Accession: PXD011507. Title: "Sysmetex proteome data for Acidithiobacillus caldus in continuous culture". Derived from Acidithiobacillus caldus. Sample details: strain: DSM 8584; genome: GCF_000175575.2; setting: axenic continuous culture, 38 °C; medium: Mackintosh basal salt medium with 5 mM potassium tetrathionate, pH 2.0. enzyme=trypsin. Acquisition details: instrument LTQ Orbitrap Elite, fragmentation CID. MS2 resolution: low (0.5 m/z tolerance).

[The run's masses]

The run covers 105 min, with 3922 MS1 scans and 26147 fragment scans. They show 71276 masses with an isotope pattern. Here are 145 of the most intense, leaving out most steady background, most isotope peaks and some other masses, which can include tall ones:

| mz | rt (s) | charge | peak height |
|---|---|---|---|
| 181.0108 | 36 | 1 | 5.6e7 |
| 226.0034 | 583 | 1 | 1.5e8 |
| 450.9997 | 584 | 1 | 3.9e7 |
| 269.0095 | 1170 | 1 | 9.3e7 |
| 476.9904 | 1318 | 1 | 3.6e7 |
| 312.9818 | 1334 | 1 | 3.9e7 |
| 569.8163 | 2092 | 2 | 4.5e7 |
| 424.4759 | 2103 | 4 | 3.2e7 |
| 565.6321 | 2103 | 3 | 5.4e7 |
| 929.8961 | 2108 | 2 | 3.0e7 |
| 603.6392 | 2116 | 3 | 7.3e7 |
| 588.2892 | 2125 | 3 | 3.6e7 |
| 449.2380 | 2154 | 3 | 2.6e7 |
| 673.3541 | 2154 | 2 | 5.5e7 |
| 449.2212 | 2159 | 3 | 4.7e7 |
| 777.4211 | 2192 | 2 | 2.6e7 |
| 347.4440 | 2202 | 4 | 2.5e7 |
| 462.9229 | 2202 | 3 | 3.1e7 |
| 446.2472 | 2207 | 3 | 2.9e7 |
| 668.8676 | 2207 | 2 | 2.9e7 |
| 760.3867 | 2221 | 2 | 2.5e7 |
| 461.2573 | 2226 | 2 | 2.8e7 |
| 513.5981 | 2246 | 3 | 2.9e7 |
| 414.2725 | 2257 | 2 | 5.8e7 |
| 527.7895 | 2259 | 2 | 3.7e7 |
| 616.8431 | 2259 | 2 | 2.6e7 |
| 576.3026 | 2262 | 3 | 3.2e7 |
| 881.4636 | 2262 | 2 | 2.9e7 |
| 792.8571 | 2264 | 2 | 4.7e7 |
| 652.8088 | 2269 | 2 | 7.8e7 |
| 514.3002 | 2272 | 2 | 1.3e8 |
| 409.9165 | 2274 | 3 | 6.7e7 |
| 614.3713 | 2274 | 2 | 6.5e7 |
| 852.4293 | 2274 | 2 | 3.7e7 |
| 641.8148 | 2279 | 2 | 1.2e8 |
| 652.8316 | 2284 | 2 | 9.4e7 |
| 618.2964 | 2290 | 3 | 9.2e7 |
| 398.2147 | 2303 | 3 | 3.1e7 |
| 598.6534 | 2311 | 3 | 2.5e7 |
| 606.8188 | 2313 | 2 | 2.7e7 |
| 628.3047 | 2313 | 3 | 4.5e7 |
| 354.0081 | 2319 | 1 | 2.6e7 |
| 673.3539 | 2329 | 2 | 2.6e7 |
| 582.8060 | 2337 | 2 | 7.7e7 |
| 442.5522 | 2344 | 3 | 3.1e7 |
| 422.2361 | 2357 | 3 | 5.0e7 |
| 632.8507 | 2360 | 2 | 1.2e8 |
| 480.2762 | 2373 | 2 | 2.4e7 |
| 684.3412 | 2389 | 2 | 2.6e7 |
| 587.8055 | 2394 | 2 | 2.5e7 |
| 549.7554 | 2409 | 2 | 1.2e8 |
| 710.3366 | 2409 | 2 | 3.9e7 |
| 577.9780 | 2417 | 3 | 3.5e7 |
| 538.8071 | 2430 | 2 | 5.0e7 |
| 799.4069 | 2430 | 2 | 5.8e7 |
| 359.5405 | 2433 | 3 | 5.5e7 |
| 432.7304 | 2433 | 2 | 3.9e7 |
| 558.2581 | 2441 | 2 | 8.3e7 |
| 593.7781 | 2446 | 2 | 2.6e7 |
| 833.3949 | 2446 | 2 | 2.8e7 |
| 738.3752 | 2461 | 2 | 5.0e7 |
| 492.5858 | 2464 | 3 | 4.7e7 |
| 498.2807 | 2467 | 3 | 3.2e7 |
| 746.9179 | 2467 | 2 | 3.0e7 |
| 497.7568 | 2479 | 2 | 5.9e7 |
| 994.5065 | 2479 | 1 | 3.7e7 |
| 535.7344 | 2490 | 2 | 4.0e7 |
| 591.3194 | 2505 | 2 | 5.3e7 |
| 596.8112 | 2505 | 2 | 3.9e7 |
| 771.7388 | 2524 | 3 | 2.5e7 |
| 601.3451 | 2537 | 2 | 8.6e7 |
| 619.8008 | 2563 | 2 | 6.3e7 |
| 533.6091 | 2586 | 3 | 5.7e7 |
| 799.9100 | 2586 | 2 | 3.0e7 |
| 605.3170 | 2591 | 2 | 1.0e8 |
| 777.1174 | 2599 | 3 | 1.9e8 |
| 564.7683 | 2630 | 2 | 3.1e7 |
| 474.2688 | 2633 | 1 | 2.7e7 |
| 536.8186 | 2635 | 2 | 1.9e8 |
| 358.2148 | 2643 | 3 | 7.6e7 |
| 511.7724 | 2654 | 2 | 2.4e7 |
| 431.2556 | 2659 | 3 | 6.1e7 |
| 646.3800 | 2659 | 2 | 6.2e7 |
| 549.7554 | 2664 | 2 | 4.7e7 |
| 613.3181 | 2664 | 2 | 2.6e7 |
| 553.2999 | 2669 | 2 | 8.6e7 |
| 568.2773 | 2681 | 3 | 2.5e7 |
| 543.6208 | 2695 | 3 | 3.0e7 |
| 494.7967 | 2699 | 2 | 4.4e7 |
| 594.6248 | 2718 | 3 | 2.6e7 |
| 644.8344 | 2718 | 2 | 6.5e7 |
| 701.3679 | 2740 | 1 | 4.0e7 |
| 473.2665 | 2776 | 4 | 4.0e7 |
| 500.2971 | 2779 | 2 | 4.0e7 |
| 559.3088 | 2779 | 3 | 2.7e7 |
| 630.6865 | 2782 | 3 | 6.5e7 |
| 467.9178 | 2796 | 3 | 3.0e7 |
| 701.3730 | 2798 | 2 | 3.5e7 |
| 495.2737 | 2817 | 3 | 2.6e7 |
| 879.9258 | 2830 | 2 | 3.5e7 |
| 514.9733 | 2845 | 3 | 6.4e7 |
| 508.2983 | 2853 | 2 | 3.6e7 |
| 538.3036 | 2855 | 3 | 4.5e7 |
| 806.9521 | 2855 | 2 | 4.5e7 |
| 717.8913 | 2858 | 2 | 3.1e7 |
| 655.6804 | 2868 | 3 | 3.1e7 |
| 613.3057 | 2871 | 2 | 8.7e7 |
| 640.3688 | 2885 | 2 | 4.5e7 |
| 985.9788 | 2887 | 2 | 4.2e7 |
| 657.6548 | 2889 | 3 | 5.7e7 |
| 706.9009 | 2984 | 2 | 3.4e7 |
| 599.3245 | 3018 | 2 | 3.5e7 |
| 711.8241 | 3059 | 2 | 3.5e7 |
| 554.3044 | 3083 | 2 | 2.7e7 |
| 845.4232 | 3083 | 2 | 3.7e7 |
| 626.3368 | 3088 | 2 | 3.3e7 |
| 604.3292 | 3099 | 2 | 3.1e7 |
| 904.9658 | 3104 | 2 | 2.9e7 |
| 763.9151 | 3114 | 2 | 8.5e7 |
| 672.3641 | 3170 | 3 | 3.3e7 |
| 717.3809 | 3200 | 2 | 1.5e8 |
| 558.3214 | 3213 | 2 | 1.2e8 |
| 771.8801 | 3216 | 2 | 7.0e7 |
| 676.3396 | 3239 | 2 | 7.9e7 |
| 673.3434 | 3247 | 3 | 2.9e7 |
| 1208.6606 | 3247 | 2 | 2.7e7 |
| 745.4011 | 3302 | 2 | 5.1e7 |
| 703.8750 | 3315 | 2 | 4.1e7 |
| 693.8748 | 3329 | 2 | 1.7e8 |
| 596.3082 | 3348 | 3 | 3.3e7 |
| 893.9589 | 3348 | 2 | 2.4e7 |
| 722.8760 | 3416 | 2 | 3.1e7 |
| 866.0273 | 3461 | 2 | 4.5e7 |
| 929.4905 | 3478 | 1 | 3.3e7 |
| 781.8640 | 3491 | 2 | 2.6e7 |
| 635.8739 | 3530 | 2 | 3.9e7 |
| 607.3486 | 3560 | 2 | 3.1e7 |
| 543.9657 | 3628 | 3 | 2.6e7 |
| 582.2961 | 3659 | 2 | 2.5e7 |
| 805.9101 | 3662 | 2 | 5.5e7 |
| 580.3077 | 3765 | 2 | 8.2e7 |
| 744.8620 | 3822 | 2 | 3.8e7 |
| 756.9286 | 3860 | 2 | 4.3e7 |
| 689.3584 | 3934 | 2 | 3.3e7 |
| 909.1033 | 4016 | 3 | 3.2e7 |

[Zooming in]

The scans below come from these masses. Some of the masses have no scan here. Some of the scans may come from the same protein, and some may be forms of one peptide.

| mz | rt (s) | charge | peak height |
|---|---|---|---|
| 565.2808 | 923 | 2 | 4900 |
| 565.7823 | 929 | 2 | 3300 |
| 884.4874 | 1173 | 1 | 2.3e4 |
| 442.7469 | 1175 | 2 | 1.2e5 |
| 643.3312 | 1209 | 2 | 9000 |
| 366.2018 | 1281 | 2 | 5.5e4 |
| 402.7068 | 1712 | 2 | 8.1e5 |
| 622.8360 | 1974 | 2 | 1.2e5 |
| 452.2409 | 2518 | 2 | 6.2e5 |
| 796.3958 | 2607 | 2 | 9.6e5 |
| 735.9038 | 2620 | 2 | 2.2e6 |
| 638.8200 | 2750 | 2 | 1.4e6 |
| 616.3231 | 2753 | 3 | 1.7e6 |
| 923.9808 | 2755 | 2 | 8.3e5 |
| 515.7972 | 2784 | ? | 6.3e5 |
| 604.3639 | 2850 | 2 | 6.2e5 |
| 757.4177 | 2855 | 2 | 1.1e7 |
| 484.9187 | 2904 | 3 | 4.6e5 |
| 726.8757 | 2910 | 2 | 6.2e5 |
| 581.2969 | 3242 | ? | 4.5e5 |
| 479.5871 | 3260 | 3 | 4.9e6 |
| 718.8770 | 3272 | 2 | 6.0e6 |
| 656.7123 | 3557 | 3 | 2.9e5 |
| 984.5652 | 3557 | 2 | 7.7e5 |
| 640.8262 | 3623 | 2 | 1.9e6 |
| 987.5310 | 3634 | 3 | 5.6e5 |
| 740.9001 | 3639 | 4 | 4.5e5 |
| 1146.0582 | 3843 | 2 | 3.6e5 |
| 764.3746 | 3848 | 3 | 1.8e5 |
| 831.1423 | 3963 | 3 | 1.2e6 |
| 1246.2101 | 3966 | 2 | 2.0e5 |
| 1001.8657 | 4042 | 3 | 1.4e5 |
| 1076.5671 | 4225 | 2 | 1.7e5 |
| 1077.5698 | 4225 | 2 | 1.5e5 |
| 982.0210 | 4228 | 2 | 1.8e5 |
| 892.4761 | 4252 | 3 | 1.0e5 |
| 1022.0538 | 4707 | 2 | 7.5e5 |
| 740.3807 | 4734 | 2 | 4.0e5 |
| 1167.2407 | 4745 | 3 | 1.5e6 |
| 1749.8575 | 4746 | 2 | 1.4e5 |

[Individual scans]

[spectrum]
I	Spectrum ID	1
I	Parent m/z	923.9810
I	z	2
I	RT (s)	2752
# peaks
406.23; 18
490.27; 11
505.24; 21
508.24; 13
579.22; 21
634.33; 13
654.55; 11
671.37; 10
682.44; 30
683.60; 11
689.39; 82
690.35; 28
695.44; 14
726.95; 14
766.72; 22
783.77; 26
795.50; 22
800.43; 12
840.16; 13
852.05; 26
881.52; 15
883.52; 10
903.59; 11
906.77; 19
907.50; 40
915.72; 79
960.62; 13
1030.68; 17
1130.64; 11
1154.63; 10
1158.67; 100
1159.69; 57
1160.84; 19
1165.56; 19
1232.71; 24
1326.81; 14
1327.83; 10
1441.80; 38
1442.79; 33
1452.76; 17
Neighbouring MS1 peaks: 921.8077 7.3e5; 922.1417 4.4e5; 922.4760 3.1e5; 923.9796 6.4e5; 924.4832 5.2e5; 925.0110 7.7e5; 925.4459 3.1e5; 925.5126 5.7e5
Top hit: IREIAVSNFQPADMQK
ID confidence: 0.90
Source protein: General stress protein (BAE27_04910, A0A1E7YVP4)
Annotation: 406.23 [y3]; 654.55 [a6]; 671.37 [y6-H2O]; 682.44 [b6]; 683.60 [b6 iso1]; 689.39 [y6]; 690.35 [y6 iso1]; 800.43 [y7-NH3]; 883.52 [b8]; 1030.68 [b9]; 1130.64 [a10]; 1158.67 [b10]; 1159.69 [b10 iso1]; 1165.56 [y10]; 1326.81 [b12]; 1327.83 [b12 iso1]; 1441.80 [b13]; 1442.79 [b13 iso1]

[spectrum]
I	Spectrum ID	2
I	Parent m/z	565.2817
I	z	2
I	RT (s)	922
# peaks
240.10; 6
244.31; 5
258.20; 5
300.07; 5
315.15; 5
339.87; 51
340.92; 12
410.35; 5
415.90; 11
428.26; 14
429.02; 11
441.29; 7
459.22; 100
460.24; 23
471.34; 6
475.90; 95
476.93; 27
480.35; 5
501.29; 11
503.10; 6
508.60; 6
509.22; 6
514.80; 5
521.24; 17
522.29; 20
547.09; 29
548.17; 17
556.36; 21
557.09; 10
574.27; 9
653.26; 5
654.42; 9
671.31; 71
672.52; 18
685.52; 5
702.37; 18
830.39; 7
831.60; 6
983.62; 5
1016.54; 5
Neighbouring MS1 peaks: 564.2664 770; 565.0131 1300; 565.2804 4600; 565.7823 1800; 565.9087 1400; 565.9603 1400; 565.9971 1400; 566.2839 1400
Top hit: LGEQQDPSQK
ID confidence: 0.99
Source protein: Conjugal transfer protein TraD (BAE27_15125, A0A1E7YIP6)
Annotation: 258.20 [y2-NH3]; 300.07 [b3]; 410.35 [b4-H2O]; 415.90 [y7 2+]; 428.26 [b4]; 441.29 [y4-H2O]; 459.22 [y4]; 460.24 [y4 iso1]; 471.34 [y8-H2O 2+]; 480.35 [y8 2+]; 574.27 [y5]; 653.26 [b6-H2O]; 671.31 [b6]; 702.37 [y6]; 830.39 [y7]; 983.62 [b9]; 1016.54 [y9]

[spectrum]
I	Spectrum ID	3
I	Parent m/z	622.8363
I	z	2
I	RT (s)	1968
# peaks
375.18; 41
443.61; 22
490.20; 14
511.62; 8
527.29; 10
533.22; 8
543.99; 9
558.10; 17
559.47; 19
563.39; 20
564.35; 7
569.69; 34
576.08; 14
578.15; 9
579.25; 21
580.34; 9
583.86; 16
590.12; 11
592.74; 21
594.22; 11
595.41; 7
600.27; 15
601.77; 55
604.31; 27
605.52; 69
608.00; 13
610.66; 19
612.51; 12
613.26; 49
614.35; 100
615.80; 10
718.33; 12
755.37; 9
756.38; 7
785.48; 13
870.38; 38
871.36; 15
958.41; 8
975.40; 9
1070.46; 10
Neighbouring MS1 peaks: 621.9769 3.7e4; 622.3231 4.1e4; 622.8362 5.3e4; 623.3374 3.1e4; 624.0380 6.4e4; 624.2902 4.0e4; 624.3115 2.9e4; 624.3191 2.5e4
Top hit: LRQEVEDSLR
ID confidence: 0.99
Source protein: General stress protein (BAE27_04910, A0A1E7YVP4)
Annotation: 375.18 [y3]; 490.20 [y4]; 527.29 [b4]; 718.33 [y6]; 755.37 [b6]; 870.38 [b7]; 871.36 [b7 iso1]; 958.41 [y8-NH3]; 975.40 [y8]; 1070.46 [b9]

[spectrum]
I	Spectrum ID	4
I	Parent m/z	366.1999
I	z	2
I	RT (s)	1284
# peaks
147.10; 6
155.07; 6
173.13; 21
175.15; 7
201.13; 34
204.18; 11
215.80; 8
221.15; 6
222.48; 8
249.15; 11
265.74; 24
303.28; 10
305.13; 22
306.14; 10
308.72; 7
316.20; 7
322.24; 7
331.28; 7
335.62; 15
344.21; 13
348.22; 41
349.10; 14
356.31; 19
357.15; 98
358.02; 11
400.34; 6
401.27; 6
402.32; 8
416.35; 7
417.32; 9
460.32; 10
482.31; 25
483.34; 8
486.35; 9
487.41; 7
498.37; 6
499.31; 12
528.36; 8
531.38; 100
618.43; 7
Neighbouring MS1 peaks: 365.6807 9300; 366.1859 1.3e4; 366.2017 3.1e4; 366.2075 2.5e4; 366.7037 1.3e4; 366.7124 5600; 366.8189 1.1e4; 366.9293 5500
Top hit: AEDIVGK
ID confidence: 0.90
Source protein: General stress protein (BAE27_04910, A0A1E7YVP4)
Annotation: 147.10 [y1]; 173.13 [a2]; 201.13 [b2]; 204.18 [y2]; 303.28 [y3]; 316.20 [b3]; 357.15 [prec-H2O 2+]; 401.27 [a4]; 416.35 [y4]; 528.36 [b5]; 531.38 [y5]

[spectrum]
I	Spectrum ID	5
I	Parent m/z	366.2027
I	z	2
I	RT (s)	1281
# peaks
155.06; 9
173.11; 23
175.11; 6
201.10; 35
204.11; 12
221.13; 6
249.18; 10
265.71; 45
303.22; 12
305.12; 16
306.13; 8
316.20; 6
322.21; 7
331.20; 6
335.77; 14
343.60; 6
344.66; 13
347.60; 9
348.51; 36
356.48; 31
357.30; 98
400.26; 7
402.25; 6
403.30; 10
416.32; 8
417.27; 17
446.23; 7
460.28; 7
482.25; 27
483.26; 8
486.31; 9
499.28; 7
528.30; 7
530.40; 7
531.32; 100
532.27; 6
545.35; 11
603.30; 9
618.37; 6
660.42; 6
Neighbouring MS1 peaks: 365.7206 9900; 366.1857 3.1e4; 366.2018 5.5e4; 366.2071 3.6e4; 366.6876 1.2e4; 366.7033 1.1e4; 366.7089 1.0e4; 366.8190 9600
The same precursor as scan 4 and at about the same time. Recurring here: that scan's b2, b3, b5, y2, y3, y4 and y5.
Top hit: AEDIVGK
ID confidence: 0.99
Source protein: General stress protein (BAE27_04910, A0A1E7YVP4)
Annotation: 173.11 [a2]; 201.10 [b2]; 204.11 [y2]; 303.22 [y3]; 316.20 [b3]; 357.30 [prec-H2O 2+]; 416.32 [y4]; 528.30 [b5]; 531.32 [y5]; 532.27 [y5 iso1]; 660.42 [y6]

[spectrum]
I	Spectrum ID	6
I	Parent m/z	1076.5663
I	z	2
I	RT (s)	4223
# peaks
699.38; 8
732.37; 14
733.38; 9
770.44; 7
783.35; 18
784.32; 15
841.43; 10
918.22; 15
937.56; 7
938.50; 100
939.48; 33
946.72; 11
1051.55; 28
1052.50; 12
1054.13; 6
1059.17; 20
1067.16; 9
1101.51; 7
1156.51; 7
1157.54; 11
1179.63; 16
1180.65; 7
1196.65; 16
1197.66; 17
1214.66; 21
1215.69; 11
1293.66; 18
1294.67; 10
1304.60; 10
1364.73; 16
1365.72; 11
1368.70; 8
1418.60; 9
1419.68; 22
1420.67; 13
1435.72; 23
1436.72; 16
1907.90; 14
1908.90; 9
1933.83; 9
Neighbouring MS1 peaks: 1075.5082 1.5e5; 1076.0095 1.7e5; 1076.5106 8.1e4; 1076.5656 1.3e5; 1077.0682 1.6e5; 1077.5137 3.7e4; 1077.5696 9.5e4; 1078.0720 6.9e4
Top hit: FLQGTGIAANQLPYNLFER
ID confidence: 0.90
Source protein: General stress protein (BAE27_04910, A0A1E7YVP4)
Annotation: 699.38 [b7-H2O]; 770.44 [b8-H2O]; 841.43 [y6]; 937.56 [y17-H2O 2+]; 938.50 [y7]; 939.48 [y7 iso1]; 946.72 [y17 2+]; 1051.55 [y8]; 1052.50 [y8 iso1]; 1101.51 [b11]; 1179.63 [y9]; 1180.65 [y9 iso1]; 1196.65 [b12-H2O]; 1197.66 [b12-NH3]; 1214.66 [b12]; 1215.69 [b12 iso1]; 1293.66 [y10]; 1364.73 [y11]; 1365.72 [y11 iso1]; 1435.72 [y12]; 1436.72 [y12 iso1]

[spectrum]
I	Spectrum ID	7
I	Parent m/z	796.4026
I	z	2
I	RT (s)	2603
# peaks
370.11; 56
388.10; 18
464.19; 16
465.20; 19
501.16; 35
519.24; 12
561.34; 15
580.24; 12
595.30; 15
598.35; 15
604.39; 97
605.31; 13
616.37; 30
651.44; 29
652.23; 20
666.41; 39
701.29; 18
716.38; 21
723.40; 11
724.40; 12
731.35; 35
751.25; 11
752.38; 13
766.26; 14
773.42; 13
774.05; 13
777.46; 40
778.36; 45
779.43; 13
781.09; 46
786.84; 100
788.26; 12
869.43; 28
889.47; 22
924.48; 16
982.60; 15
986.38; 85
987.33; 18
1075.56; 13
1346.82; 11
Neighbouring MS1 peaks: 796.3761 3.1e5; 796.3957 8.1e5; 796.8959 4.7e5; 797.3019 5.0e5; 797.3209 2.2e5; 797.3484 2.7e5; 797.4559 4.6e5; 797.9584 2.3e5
Top hit: MEYADIASLHQVSK
ID confidence: 0.50
Other possibilities: another sequence or form (0.50)
Source protein: General stress protein (BAE27_04910, A0A1E7YVP4), if the peptide is right
Annotation: 580.24 [y5-H2O]; 598.35 [y5]; 666.41 [y12 2+]; 723.40 [b6]; 731.35 [y13 2+]; 869.43 [y8]; 982.60 [y9]

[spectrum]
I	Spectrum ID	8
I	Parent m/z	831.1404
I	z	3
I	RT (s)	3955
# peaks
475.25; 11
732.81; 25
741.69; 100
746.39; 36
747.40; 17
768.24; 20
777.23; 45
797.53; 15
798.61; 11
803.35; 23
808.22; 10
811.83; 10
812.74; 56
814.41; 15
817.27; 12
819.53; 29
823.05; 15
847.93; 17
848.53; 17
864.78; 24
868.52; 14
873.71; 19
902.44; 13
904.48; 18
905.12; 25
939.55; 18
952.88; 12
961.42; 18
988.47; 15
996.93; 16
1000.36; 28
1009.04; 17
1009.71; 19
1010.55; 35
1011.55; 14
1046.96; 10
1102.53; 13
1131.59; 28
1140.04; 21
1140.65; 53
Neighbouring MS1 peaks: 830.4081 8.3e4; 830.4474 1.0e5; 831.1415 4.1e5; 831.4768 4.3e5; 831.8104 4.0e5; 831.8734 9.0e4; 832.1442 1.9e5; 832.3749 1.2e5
Top hit: VLGETALLAAAPAKPAGTLGTLWNR
ID confidence: 0.99
Source protein: serine-type D-Ala-D-Ala carboxypeptidase (BAE27_11605, A0A1E7YKR7)
Annotation: 475.25 [y3]; 741.69 [y14 2+ or y22 3+]; 746.39 [y6]; 747.40 [y6 iso1]; 777.23 [y15 2+]; 797.53 [b8]; 812.74 [y16 2+]; 817.27 [b18 2+]; 847.93 [y17 2+]; 868.52 [b9]; 873.71 [b19 2+]; 902.44 [b20 2+]; 904.48 [y18 2+]; 939.55 [b10]; 961.42 [y19 2+]; 996.93 [y20 2+]; 1009.04 [b22 2+]; 1010.55 [b11]; 1011.55 [b11 iso1]; 1046.96 [y21 2+]; 1102.53 [b23 2+ or y22-H2O 2+]; 1140.04 [y23 2+]

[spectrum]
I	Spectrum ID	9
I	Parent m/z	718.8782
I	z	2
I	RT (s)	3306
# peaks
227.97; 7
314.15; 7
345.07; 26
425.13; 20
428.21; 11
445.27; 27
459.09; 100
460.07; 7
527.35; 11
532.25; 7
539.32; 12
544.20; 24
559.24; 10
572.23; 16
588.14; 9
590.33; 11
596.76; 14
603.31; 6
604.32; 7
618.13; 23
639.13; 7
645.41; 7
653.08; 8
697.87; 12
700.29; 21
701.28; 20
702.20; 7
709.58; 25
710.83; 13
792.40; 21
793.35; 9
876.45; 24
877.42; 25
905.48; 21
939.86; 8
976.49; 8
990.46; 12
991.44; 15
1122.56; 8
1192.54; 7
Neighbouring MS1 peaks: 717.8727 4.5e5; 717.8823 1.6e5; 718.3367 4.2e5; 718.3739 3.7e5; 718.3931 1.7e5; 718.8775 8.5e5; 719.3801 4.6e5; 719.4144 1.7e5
Top hit: MIDTALAMMGVKR
ID confidence: 0.99
Source protein: Type I glyceraldehyde-3-phosphate dehydrogenase (BAE27_14765, A0A1E7YJ75)
Annotation: 459.09 [y4]; 460.07 [y4 iso1]; 532.25 [b5]; 539.32 [y10 2+]; 572.23 [y5-H2O]; 590.33 [y5]; 596.76 [y11 2+]; 645.41 [b6]; 792.40 [y7]; 793.35 [y7 iso1]; 905.48 [y8]; 976.49 [y9]; 1192.54 [y11]

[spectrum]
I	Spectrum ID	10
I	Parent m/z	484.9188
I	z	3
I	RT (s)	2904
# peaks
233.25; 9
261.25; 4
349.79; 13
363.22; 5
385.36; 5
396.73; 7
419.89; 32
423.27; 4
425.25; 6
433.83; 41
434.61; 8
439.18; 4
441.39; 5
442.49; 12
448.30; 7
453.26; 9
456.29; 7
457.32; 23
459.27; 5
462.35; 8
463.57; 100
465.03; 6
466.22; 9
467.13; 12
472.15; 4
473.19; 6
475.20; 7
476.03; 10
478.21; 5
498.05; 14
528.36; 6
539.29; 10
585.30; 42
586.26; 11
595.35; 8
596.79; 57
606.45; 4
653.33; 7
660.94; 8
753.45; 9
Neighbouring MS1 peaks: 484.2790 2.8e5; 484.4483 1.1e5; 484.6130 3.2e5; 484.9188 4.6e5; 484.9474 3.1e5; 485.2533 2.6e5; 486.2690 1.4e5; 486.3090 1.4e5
Top hit: M[Oxidation]IDTALAMMGVKR
ID confidence: 0.99
Source protein: Type I glyceraldehyde-3-phosphate dehydrogenase (BAE27_14765, A0A1E7YJ75)
Annotation: 233.25 [a2]; 261.25 [b2]; 396.73 [y7 2+]; 441.39 [y4-H2O]; 453.26 [y8 2+]; 498.05 [b9 2+]; 539.29 [y10 2+]; 596.79 [y11 2+]; 653.33 [y12 2+]

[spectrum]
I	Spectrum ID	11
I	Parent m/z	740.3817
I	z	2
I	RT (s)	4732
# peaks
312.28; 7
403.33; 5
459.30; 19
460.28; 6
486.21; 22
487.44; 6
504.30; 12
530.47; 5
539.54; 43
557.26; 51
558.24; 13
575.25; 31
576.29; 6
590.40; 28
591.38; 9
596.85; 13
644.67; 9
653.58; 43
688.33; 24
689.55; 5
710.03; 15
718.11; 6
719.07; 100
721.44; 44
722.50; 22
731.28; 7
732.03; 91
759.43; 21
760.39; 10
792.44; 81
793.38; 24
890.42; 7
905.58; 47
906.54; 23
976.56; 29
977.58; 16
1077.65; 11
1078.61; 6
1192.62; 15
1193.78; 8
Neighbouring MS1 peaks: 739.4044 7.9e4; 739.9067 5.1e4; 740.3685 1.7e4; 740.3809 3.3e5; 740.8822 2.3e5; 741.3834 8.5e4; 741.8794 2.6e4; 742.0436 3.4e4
Against scan 9, this peptide measures about 43.01 Da heavier. Shared peaks include that scan's y4, y5, y7, y8, y9, y10 2+, y11 and y11 2+. Moved by the same mass: scan 9's b5 to 575.25, b6 to 688.33.
Top hit: [Carbamyl]-MIDTALAMMGVKR
ID confidence: 0.90
Source protein: Type I glyceraldehyde-3-phosphate dehydrogenase (BAE27_14765, A0A1E7YJ75)
Annotation: 403.33 [b3]; 459.30 [y4]; 460.28 [y4 iso1]; 486.21 [b4-H2O]; 504.30 [b4]; 530.47 [y10-H2O 2+]; 539.54 [y10 2+]; 557.26 [b5-H2O]; 558.24 [b5-H2O iso1]; 575.25 [b5]; 576.29 [b5 iso1]; 590.40 [y5]; 591.38 [y5 iso1]; 596.85 [y11 2+]; 653.58 [y12 2+ or b12 2+]; 688.33 [b6]; 721.44 [y6]; 722.50 [y6 iso1]; 759.43 [b7]; 760.39 [b7 iso1]; 792.44 [y7]; 793.38 [y7 iso1]; 890.42 [b8]; 905.58 [y8]; 906.54 [y8 iso1]; 976.56 [y9]; 977.58 [y9 iso1]; 1077.65 [y10]; 1192.62 [y11]; 1193.78 [y11 iso1]

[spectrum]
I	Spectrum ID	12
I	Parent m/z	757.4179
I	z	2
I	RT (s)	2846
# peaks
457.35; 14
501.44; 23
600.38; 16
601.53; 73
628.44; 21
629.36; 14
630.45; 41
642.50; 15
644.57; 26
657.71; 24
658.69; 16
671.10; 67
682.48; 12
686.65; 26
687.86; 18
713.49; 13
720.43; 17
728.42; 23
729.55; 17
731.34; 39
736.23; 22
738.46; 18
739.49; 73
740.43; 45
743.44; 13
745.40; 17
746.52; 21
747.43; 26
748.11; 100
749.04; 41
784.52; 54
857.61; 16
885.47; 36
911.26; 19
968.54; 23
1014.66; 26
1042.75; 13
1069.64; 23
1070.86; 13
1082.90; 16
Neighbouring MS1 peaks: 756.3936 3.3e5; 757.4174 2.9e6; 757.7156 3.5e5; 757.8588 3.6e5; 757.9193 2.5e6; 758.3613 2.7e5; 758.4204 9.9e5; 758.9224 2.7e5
Top hit: no confident match

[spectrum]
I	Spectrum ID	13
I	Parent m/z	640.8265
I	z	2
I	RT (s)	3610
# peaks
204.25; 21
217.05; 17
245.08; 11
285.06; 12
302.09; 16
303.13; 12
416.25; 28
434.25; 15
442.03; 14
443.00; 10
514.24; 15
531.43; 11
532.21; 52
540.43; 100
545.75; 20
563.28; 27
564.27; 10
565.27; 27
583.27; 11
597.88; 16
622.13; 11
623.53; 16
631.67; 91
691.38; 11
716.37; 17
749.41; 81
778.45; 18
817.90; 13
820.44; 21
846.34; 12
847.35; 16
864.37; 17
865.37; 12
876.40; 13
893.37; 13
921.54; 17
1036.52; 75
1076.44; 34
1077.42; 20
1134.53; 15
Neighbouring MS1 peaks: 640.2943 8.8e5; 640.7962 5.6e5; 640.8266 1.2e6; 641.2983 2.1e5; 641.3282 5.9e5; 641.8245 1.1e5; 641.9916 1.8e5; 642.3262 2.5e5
Compared with scan 9, this peptide measures about 156.10 Da lighter. Shared peaks include that scan's b5. Moved by the same mass: scan 9's y5 to 434.25 (y4 here), y8 to 749.41 (y7 here), y9 to 820.44 (y8 here), y11 to 1036.52 (y10 here).
Top hit: MIDTALAMMGVK
ID confidence: 0.99
Source protein: Type I glyceraldehyde-3-phosphate dehydrogenase (BAE27_14765, A0A1E7YJ75)
Annotation: 217.05 [a2]; 245.08 [b2]; 416.25 [y4-H2O]; 434.25 [y4]; 514.24 [b5-H2O]; 532.21 [b5]; 565.27 [y5]; 631.67 [prec-H2O 2+]; 716.37 [b7]; 749.41 [y7]; 820.44 [y8]; 847.35 [b8]; 921.54 [y9]; 1036.52 [y10]; 1134.53 [b11]

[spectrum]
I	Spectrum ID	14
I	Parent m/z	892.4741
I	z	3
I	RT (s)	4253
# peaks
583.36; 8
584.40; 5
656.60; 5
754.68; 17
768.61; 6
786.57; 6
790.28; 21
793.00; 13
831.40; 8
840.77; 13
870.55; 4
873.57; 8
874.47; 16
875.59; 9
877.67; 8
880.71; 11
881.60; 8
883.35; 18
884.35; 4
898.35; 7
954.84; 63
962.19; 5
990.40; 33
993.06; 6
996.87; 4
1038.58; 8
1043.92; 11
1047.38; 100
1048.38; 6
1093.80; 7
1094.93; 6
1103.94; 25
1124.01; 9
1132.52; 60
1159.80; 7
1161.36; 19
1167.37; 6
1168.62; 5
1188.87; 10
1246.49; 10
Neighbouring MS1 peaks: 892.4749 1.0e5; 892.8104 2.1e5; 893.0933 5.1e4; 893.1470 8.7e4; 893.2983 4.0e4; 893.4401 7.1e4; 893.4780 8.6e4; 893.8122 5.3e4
Top hit: ALDLGINAIDTAPVYGFGRAEDIVGK
ID confidence: 0.90
Source protein: General stress protein (BAE27_04910, A0A1E7YVP4)
Annotation: 583.36 [b6]; 754.68 [y14 2+]; 768.61 [b8]; 790.28 [y15 2+]; 793.00 [b16 2+ or y23 3+]; 840.77 [y16 2+]; 870.55 [y8-NH3]; 954.84 [y18 2+]; 990.40 [y19 2+]; 1047.38 [y20 2+]; 1103.94 [y21 2+]; 1132.52 [y22 2+]; 1168.62 [b12]; 1188.87 [y23 2+]; 1246.49 [y24 2+]

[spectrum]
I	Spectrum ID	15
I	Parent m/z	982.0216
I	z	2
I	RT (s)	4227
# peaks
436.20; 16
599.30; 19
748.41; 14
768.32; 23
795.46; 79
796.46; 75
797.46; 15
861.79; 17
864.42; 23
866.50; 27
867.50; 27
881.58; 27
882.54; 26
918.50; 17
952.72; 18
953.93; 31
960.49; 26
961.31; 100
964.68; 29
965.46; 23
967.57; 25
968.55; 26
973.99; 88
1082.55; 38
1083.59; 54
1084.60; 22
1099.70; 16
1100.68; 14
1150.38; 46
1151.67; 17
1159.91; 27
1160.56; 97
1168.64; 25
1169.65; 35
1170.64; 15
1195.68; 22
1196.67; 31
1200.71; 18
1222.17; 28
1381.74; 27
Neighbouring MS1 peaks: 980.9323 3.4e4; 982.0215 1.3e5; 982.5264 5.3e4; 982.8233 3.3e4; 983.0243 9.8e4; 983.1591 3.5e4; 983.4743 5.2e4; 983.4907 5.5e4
Top hit: ALDLGINAIDTAPVYGFGR
ID confidence: 0.90
Source protein: General stress protein (BAE27_04910, A0A1E7YVP4)
Annotation: 436.20 [y4]; 599.30 [y5]; 768.32 [b8]; 795.46 [y7]; 866.50 [y8]; 881.58 [b9]; 967.57 [y9]; 968.55 [a10]; 973.99 [prec-NH3 2+]; 1082.55 [y10]; 1151.67 [b12-NH3]; 1168.64 [b12]; 1195.68 [y11]

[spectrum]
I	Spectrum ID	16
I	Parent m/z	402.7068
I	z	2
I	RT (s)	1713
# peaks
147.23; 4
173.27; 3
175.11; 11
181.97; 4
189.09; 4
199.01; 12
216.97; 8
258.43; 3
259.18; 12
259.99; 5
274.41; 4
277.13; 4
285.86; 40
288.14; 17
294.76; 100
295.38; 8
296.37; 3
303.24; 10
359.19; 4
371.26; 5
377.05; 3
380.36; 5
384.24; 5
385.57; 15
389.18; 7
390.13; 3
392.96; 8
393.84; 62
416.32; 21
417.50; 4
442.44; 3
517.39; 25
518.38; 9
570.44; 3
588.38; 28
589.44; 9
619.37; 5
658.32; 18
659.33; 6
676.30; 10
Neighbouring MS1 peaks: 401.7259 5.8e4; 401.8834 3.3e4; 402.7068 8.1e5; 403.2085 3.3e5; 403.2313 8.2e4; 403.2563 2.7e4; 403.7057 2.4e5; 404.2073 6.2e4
Top hit: GAEMAGLR
ID confidence: 0.98
Source protein: AAA+ ATPase domain-containing protein (BAE30_07940, A0A1E7YVP0)
Annotation: 175.11 [y1]; 274.41 [y5 2+]; 288.14 [y2]; 371.26 [b4-H2O]; 389.18 [b4]; 393.84 [prec-H2O 2+]; 416.32 [y4]; 417.50 [y4 iso1]; 517.39 [b6]; 518.38 [b6 iso1]; 658.32 [y6-H2O]; 676.30 [y6]

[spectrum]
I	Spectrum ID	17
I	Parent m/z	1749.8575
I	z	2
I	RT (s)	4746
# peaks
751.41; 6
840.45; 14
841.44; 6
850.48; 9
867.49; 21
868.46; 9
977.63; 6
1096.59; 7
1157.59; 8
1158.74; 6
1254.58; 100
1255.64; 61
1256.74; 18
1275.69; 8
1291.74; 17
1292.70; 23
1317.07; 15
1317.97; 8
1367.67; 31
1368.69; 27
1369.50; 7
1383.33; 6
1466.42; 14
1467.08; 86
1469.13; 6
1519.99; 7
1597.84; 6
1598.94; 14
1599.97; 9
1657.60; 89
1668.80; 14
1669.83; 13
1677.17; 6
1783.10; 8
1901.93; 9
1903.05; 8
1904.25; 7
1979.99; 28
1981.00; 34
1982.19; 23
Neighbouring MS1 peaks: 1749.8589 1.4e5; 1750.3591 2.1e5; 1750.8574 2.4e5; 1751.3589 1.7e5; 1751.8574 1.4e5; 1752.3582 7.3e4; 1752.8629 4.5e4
Top hit: VSPLGNPAMPMPVPMPTLAMVLPGMEGMATAMMK
ID confidence: 0.90
Source protein: NADH dehydrogenase (BAE27_00985, A0A1E7YQV3)
Annotation: 840.45 [y8]; 841.44 [y8 iso1]; 850.48 [b9-NH3]; 867.49 [b9]; 868.46 [b9 iso1]; 1157.59 [y11]; 1158.74 [y11 iso1]; 1254.58 [y12]; 1255.64 [y12 iso1]; 1291.74 [b13]; 1317.07 [y25 2+]; 1367.67 [y13]; 1368.69 [y13 iso1]; 1466.42 [y28 2+]; 1597.84 [y15]; 1598.94 [b16-H2O]; 1599.97 [b16-H2O iso1]; 1668.80 [y16]; 1669.83 [y16 iso1]; 1901.93 [b19]; 1903.05 [b19 iso1]; 1979.99 [y19]; 1981.00 [y19 iso1]

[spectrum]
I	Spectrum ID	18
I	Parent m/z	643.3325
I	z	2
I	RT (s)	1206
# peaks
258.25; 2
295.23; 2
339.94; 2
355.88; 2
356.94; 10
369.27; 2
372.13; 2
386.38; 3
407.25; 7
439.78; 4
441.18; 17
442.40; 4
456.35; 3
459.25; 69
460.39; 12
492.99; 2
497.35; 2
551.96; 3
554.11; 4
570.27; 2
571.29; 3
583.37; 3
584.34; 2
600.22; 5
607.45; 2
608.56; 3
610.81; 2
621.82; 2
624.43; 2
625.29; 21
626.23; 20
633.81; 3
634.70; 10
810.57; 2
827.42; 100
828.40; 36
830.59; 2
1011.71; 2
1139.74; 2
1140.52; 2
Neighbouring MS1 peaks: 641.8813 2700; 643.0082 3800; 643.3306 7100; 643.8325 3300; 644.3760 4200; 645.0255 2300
Against scan 2, the neutral mass is about 156.10 Da heavier. Shared peaks include that scan's y4. Moved by the same mass: scan 2's b3 to 456.35 (b4 here), b6 to 827.42 (b7 here).
Top hit: RLGEQQDPSQK
ID confidence: 0.99
Source protein: Conjugal transfer protein TraD (BAE27_15125, A0A1E7YIP6)
Annotation: 258.25 [y2-NH3]; 356.94 [b6 2+]; 441.18 [y4-H2O]; 456.35 [b4]; 459.25 [y4]; 460.39 [y4 iso1]; 810.57 [b7-NH3]; 827.42 [b7]; 828.40 [b7 iso1]; 1011.71 [b9]

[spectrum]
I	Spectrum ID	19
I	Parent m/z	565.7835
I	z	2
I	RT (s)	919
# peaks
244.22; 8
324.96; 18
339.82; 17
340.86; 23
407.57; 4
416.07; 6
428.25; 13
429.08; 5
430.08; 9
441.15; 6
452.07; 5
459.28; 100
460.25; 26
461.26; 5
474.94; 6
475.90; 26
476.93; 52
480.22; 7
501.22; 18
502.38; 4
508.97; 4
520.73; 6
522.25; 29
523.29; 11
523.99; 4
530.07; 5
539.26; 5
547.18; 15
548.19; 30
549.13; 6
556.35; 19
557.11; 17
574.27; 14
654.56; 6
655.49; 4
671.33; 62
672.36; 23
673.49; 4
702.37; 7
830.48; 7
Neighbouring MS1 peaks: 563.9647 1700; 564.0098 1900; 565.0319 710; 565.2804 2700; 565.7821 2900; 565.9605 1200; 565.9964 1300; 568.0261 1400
Top hit: LGEQQDPSQK via the M+1 peak
ID confidence: 0.99
Source protein: Conjugal transfer protein TraD (BAE27_15125, A0A1E7YIP6)
Annotation: 428.25 [b4]; 429.08 [b4 iso1]; 459.28 [y4]; 460.25 [y4 iso1]; 480.22 [y8 2+]; 508.97 [y9 2+]; 539.26 [b5-NH3]; 574.27 [y5]; 671.33 [b6]; 672.36 [b6 iso1]; 702.37 [y6]; 830.48 [y7]

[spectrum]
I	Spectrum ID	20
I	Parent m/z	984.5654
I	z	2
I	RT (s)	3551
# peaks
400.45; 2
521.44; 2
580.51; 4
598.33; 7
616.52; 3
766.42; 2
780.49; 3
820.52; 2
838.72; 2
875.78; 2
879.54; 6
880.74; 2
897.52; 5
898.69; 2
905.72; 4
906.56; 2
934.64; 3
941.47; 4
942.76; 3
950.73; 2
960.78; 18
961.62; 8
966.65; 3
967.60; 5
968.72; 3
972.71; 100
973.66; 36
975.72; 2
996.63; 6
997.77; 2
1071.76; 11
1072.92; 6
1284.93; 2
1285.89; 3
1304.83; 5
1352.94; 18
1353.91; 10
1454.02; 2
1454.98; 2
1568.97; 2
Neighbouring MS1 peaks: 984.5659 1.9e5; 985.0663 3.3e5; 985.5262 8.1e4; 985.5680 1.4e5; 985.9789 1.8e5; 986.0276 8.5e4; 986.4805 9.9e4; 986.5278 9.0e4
Top hit: GTPTSATPALVPPPPALPGVK
ID confidence: 0.90
Source protein: serine-type D-Ala-D-Ala carboxypeptidase (BAE27_11605, A0A1E7YKR7)
Annotation: 598.33 [b7-H2O]; 616.52 [b7]; 766.42 [b9-H2O]; 875.78 [y9]; 879.54 [b10-H2O]; 880.74 [b10-H2O iso1]; 897.52 [b10]; 898.69 [b10 iso1]; 905.72 [y19 2+]; 972.71 [y10]; 973.66 [y10 iso1]; 996.63 [b11]; 997.77 [b11 iso1]; 1071.76 [y11]; 1072.92 [y11 iso1]; 1352.94 [y14]; 1353.91 [y14 iso1]; 1454.02 [y15]; 1454.98 [y15 iso1]; 1568.97 [b17]

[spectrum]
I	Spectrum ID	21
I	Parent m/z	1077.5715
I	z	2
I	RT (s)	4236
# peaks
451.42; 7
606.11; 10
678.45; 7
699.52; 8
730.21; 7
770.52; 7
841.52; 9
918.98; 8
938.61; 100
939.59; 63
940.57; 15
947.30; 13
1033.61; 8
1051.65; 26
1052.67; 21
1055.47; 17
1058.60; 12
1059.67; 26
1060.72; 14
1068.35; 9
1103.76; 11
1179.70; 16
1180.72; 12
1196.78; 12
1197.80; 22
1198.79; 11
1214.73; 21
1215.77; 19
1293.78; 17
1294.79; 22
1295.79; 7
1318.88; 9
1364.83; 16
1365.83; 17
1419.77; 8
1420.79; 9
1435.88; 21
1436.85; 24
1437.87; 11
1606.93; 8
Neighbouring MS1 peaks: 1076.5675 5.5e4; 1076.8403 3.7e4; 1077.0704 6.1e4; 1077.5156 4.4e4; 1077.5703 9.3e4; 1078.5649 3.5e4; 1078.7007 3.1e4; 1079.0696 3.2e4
Top hit: FLQGTGIAANQLPYNLFER via the M+2 peak
ID confidence: 0.70
Other possibilities: FLQGTGIAAN[Deamidated]QLPYNLFER via the M+1 peak (0.25)
Source protein: General stress protein (BAE27_04910, A0A1E7YVP4)
Annotation, taking the likeliest candidate: 451.42 [y3]; 678.45 [y5]; 699.52 [b7-H2O]; 770.52 [b8-H2O]; 841.52 [y6]; 938.61 [y7]; 939.59 [y7 iso1]; 1033.61 [y8-H2O]; 1051.65 [y8]; 1052.67 [y8 iso1]; 1179.70 [y9]; 1180.72 [y9 iso1]; 1196.78 [b12-H2O]; 1197.80 [b12-NH3]; 1198.79 [b12-NH3 iso1]; 1214.73 [b12]; 1215.77 [b12 iso1]; 1293.78 [y10]; 1294.79 [b13-NH3]; 1295.79 [b13-NH3 iso1]; 1364.83 [y11]; 1435.88 [y12]

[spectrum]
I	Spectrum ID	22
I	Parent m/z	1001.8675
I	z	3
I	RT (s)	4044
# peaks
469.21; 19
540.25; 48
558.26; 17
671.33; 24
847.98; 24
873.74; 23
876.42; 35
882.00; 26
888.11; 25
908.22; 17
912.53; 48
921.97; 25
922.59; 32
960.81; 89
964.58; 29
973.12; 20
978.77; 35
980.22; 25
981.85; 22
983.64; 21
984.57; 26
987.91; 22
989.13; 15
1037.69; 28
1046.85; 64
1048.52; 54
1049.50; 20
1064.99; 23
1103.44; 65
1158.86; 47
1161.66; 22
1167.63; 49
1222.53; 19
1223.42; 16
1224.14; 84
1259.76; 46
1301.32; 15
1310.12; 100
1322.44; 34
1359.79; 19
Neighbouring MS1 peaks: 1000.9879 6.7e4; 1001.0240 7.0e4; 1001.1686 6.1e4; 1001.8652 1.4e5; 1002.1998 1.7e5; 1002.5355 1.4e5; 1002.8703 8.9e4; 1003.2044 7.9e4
Top hit: [Carbamyl]-ATAVTALQLATPKPEVAHLGDSVESLADR
ID confidence: 0.35
Other possibilities: another sequence or form (0.65)
Source protein: CBS domain-containing protein (BAE27_06925, A0A1E7YN27), if the peptide is right
Annotation: 469.21 [b5-H2O]; 540.25 [b6-H2O]; 558.26 [b6]; 671.33 [b7]; 847.98 [y16 2+]; 873.74 [y25 3+]; 876.42 [y8]; 882.00 [b26 3+]; 912.53 [b9]; 921.97 [b18 2+]; 960.81 [y18 2+]; 978.77 [b19 2+]; 983.64 [b10]; 1037.69 [y20-H2O 2+]; 1046.85 [y20 2+]; 1048.52 [y10]; 1049.50 [y10 iso1]; 1064.99 [b21 2+]; 1103.44 [y21 2+]; 1161.66 [y11]; 1222.53 [b24 2+]; 1224.14 [y23 2+]; 1310.12 [y25 2+]; 1322.44 [b26 2+]

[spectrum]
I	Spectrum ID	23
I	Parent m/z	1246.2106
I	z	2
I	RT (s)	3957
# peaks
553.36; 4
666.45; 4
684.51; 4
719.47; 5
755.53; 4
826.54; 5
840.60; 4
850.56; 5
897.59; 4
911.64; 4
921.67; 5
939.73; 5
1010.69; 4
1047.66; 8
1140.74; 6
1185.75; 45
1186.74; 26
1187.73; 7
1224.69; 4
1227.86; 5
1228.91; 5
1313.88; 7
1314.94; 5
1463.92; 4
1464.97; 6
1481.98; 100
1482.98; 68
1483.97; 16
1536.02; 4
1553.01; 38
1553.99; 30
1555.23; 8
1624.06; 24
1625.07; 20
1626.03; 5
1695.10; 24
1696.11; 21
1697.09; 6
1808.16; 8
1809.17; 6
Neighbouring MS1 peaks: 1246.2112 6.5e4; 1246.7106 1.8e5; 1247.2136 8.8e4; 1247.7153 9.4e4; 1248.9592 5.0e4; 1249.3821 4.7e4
Top hit: VLGETALLAAAPAKPAGTLGTLWNR
ID confidence: 0.90
Source protein: serine-type D-Ala-D-Ala carboxypeptidase (BAE27_11605, A0A1E7YKR7)
Annotation: 553.36 [b6-H2O]; 666.45 [b7-H2O]; 684.51 [b7]; 840.60 [a9]; 850.56 [b9-H2O]; 911.64 [a10]; 921.67 [b10-H2O]; 939.73 [b10]; 1010.69 [b11]; 1185.75 [y11]; 1186.74 [y11 iso1]; 1313.88 [y12]; 1314.94 [y12 iso1]; 1463.92 [y14-H2O]; 1464.97 [y14-NH3]; 1481.98 [y14]; 1482.98 [y14 iso1]; 1536.02 [y15-NH3]; 1553.01 [y15]; 1553.99 [y15 iso1]; 1624.06 [y16]; 1625.07 [y16 iso1]; 1695.10 [y17]; 1696.11 [y17 iso1]; 1808.16 [y18]; 1809.17 [y18 iso1]

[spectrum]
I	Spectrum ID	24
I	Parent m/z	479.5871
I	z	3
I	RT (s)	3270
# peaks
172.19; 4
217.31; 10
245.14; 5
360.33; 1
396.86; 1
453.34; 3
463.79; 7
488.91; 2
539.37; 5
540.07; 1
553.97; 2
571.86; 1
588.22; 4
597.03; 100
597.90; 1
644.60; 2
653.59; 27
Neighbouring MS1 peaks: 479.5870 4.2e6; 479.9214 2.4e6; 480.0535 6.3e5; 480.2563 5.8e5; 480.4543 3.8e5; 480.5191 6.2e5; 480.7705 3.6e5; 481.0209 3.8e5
Compared with scan 10, the neutral mass is about 16.00 Da lighter. The peaks in common include that scan's y8 2+, y10 2+, y11 2+ and y12 2+. Shifted by that mass: scan 10's b2 to 245.14.
Top hit: MIDTALAMMGVKR
ID confidence: 0.99
Source protein: Type I glyceraldehyde-3-phosphate dehydrogenase (BAE27_14765, A0A1E7YJ75)
Annotation: 217.31 [a2]; 245.14 [b2]; 453.34 [y8 2+]; 488.91 [y9 2+]; 539.37 [y10 2+]; 597.03 [y11 2+]; 653.59 [y12 2+]

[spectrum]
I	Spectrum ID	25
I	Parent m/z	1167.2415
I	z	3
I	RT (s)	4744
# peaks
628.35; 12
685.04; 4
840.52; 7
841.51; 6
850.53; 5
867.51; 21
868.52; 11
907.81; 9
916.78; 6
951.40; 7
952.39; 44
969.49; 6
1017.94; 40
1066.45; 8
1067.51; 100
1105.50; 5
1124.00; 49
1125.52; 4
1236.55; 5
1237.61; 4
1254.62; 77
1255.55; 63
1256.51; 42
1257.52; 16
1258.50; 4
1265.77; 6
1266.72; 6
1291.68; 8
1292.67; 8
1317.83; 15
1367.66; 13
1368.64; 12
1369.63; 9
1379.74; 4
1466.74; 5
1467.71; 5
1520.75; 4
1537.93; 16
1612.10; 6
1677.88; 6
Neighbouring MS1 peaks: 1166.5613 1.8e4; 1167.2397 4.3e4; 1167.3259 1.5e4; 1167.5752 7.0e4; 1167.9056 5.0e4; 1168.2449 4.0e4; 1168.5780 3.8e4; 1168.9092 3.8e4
Top hit: VSPLGNPAMPMPVPMPTLAMVLPGMEGMATAMMK via the M+1 peak
ID confidence: 0.45
Other possibilities: VSPLGN[Deamidated]PAMPMPVPMPTLAMVLPGMEGMATAMMK (0.05); another sequence or form (0.50)
Source protein: NADH dehydrogenase (BAE27_00985, A0A1E7YQV3), if the peptide is right
Annotation, taking the likeliest candidate: 840.52 [y8]; 867.51 [b9]; 868.52 [b9 iso1]; 969.49 [y9]; 1236.55 [y12-H2O]; 1254.62 [y12]; 1255.55 [y12 iso1]; 1265.77 [b25 2+]; 1291.68 [b13]; 1292.67 [b13 iso1]; 1367.66 [y13]; 1368.64 [y13 iso1]; 1466.74 [y14]; 1467.71 [y14 iso1]

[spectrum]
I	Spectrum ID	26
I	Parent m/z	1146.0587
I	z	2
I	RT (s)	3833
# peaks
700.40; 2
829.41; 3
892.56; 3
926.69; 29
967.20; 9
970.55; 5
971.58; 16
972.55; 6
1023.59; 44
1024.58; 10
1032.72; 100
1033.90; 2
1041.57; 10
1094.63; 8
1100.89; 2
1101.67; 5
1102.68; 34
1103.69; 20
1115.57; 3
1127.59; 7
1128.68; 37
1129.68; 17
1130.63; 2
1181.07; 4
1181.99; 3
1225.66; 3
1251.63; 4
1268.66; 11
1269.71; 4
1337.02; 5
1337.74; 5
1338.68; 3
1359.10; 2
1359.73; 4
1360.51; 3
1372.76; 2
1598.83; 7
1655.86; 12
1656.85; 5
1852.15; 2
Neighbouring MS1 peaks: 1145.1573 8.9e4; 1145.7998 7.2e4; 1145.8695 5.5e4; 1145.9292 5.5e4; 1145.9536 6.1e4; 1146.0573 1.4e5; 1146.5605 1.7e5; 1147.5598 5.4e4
Top hit: NIPDPVGPEFMAPPEERPADL
ID confidence: 0.99
Source protein: General stress protein (BAE27_04910, A0A1E7YVP4)
Annotation: 700.40 [y6]; 829.41 [y7]; 926.69 [y17 2+ or y8]; 1023.59 [y9]; 1024.58 [y9 iso1]; 1032.72 [y19 2+]; 1094.63 [y10]; 1225.66 [y11]; 1251.63 [b12-NH3]; 1268.66 [b12]; 1269.71 [b12 iso1]; 1337.74 [a13]; 1372.76 [y12]; 1598.83 [y14]; 1655.86 [y15]; 1656.85 [y15 iso1]

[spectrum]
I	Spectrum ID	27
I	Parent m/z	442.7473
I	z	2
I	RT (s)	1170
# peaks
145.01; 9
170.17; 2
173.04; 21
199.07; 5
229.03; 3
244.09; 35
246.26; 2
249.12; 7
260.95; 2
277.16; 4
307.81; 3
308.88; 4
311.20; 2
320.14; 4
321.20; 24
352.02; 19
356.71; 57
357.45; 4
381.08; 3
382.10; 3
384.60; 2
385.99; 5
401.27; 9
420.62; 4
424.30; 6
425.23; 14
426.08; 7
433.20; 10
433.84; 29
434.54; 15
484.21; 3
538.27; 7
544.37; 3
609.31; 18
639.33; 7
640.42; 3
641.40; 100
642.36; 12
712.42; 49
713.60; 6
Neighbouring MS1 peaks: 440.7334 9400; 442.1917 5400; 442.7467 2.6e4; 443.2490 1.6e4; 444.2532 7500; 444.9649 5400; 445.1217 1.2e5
Top hit: TAAPGTAAPK
ID confidence: 0.99
Source protein: CBS domain-containing protein (BAE27_06925, A0A1E7YN27)
Annotation: 145.01 [a2]; 173.04 [b2]; 244.09 [y2 or b3]; 321.20 [y7 2+]; 356.71 [y8 2+]; 433.84 [prec-H2O 2+]; 434.54 [prec-NH3 2+]; 544.37 [y6]; 641.40 [y7]; 642.36 [y7 iso1]; 712.42 [y8]; 713.60 [y8 iso1]

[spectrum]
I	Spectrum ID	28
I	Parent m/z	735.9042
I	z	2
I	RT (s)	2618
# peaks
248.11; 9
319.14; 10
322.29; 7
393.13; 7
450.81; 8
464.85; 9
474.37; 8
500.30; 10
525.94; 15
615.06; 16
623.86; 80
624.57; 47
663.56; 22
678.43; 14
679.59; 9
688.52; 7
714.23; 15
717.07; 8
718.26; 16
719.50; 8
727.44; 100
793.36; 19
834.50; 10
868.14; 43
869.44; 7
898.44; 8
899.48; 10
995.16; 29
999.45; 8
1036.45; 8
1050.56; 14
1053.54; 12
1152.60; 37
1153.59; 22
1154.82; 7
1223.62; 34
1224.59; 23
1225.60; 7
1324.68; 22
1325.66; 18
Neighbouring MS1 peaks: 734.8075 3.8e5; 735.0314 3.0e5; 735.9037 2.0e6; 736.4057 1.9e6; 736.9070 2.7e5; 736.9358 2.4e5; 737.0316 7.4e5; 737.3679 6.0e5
Top hit: [Gln->pyro-Glu]-QIPVSERPYVATK
ID confidence: 0.99
Source protein: General stress protein (BAE27_04910, A0A1E7YVP4)
Annotation: 248.11 [y2]; 319.14 [y3]; 322.29 [b3]; 393.13 [a4]; 525.94 [y9 2+]; 615.06 [y11-H2O 2+]; 623.86 [y11 2+]; 678.43 [y6]; 793.36 [b7]; 834.50 [y7]; 1036.45 [b9-NH3]; 1050.56 [y9]; 1053.54 [b9]; 1152.60 [b10]; 1153.59 [b10 iso1]; 1223.62 [b11]; 1224.59 [b11 iso1]; 1324.68 [b12]; 1325.66 [b12 iso1]

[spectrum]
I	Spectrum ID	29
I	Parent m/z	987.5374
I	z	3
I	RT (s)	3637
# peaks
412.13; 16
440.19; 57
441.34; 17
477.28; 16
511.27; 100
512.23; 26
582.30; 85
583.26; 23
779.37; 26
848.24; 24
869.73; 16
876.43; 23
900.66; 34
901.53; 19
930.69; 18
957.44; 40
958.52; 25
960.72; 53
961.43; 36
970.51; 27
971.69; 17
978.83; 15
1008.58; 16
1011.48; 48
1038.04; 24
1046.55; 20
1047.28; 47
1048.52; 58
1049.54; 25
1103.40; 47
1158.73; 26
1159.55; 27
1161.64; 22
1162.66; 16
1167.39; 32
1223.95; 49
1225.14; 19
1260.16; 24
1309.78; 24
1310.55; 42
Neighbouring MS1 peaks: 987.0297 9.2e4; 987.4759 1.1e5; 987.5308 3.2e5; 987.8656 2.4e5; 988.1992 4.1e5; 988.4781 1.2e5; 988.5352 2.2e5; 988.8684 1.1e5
Top hit: ATAVTALQLATPKPEVAHLGDSVESLADR
ID confidence: 0.90
Source protein: CBS domain-containing protein (BAE27_06925, A0A1E7YN27)
Annotation: 848.24 [y16 2+]; 869.73 [b9]; 876.43 [y8]; 900.66 [b18 2+]; 957.44 [b19 2+]; 960.72 [y18 2+]; 1011.48 [y19 2+]; 1046.55 [y20 2+]; 1048.52 [y10]; 1049.54 [y10 iso1]; 1103.40 [y21 2+]; 1161.64 [y11]; 1162.66 [y11 iso1]; 1167.39 [y22 2+]; 1223.95 [y23 2+]; 1309.78 [y25 2+]

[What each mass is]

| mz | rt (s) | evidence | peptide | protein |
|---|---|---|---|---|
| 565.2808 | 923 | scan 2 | LGEQQDPSQK | Conjugal transfer protein TraD (A0A1E7YIP6) |
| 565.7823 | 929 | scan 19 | LGEQQDPSQK via the M+1 peak | Conjugal transfer protein TraD (A0A1E7YIP6) |
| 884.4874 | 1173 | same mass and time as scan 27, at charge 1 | TAAPGTAAPK | CBS domain-containing protein (A0A1E7YN27) |
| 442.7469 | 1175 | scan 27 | TAAPGTAAPK | CBS domain-containing protein (A0A1E7YN27) |
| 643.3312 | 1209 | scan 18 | RLGEQQDPSQK | Conjugal transfer protein TraD (A0A1E7YIP6) |
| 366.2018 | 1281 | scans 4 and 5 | AEDIVGK | General stress protein (A0A1E7YVP4) |
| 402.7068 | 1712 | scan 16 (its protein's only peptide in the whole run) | GAEMAGLR | AAA+ ATPase domain-containing protein (A0A1E7YVP0) (rests on one peptide) |
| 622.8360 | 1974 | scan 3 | LRQEVEDSLR | General stress protein (A0A1E7YVP4) |
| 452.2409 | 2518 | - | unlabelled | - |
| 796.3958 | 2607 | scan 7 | MEYADIASLHQVSK (only a guess) | General stress protein (A0A1E7YVP4), if the peptide is right |
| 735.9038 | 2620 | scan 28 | [Gln->pyro-Glu]-QIPVSERPYVATK | General stress protein (A0A1E7YVP4) |
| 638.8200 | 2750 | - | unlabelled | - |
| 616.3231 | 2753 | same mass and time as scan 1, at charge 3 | IREIAVSNFQPADMQK | General stress protein (A0A1E7YVP4) |
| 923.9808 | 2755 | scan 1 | IREIAVSNFQPADMQK | General stress protein (A0A1E7YVP4) |
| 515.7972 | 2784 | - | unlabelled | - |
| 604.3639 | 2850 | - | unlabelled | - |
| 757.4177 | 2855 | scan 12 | unlabelled | - |
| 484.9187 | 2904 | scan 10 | M[Oxidation]IDTALAMMGVKR | Type I glyceraldehyde-3-phosphate dehydrogenase (A0A1E7YJ75) |
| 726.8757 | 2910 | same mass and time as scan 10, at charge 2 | M[Oxidation]IDTALAMMGVKR | Type I glyceraldehyde-3-phosphate dehydrogenase (A0A1E7YJ75) |
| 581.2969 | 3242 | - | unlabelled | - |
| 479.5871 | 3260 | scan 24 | MIDTALAMMGVKR | Type I glyceraldehyde-3-phosphate dehydrogenase (A0A1E7YJ75) |
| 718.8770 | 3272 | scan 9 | MIDTALAMMGVKR | Type I glyceraldehyde-3-phosphate dehydrogenase (A0A1E7YJ75) |
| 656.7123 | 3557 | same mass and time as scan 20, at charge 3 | GTPTSATPALVPPPPALPGVK | serine-type D-Ala-D-Ala carboxypeptidase (A0A1E7YKR7) |
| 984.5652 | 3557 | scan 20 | GTPTSATPALVPPPPALPGVK | serine-type D-Ala-D-Ala carboxypeptidase (A0A1E7YKR7) |
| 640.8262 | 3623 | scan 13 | MIDTALAMMGVK | Type I glyceraldehyde-3-phosphate dehydrogenase (A0A1E7YJ75) |
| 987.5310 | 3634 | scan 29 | ATAVTALQLATPKPEVAHLGDSVESLADR | CBS domain-containing protein (A0A1E7YN27) |
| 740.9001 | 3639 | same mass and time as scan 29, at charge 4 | ATAVTALQLATPKPEVAHLGDSVESLADR | CBS domain-containing protein (A0A1E7YN27) |
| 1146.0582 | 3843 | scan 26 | NIPDPVGPEFMAPPEERPADL | General stress protein (A0A1E7YVP4) |
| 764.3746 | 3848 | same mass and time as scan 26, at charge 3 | NIPDPVGPEFMAPPEERPADL | General stress protein (A0A1E7YVP4) |
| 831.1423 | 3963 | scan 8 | VLGETALLAAAPAKPAGTLGTLWNR | serine-type D-Ala-D-Ala carboxypeptidase (A0A1E7YKR7) |
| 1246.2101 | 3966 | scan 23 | VLGETALLAAAPAKPAGTLGTLWNR | serine-type D-Ala-D-Ala carboxypeptidase (A0A1E7YKR7) |
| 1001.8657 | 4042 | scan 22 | [Carbamyl]-ATAVTALQLATPKPEVAHLGDSVESLADR (only a guess) | CBS domain-containing protein (A0A1E7YN27), if the peptide is right |
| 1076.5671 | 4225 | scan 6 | FLQGTGIAANQLPYNLFER | General stress protein (A0A1E7YVP4) |
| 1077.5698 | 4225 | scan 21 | FLQGTGIAANQLPYNLFER via the M+2 peak (uncertain) | General stress protein (A0A1E7YVP4) |
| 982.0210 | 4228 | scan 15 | ALDLGINAIDTAPVYGFGR | General stress protein (A0A1E7YVP4) |
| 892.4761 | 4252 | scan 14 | ALDLGINAIDTAPVYGFGRAEDIVGK | General stress protein (A0A1E7YVP4) |
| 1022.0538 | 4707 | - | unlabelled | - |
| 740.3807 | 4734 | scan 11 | [Carbamyl]-MIDTALAMMGVKR | Type I glyceraldehyde-3-phosphate dehydrogenase (A0A1E7YJ75) |
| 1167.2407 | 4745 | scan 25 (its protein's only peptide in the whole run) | VSPLGNPAMPMPVPMPTLAMVLPGMEGMATAMMK via the M+1 peak (only a guess) | NADH dehydrogenase (A0A1E7YQV3), if the peptide is right (rests on one peptide) |
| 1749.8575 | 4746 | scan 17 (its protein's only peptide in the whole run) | VSPLGNPAMPMPVPMPTLAMVLPGMEGMATAMMK | NADH dehydrogenase (A0A1E7YQV3) (rests on one peptide) |

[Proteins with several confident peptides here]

- Scans 1, 3, 4, 5, 6, 14, 15, 21, 26 and 28: 8 peptides of General stress protein (BAE27_04910, A0A1E7YVP4). These scans cover residues 42-67, 71-83, 102-111, 148-182 and 311-331 of its 331 residues. Scan 7 may belong here too.
- Scans 2, 18 and 19: 2 peptides of Conjugal transfer protein TraD (BAE27_15125, A0A1E7YIP6). These scans cover residues 91-101 of its 111 residues.
- Scans 8, 20 and 23: 2 peptides of serine-type D-Ala-D-Ala carboxypeptidase (BAE27_11605, A0A1E7YKR7). These scans cover residues 30-50 and 364-388 of its 393 residues.
- Scans 9, 10, 11, 13 and 24: 2 peptides of Type I glyceraldehyde-3-phosphate dehydrogenase (BAE27_14765, A0A1E7YJ75). These scans cover residues 326-338 of its 338 residues.
- Scans 27 and 29: 2 peptides of CBS domain-containing protein (BAE27_06925, A0A1E7YN27). These scans cover residues 2-11 and 98-126 of its 161 residues. Scan 22 may belong here too.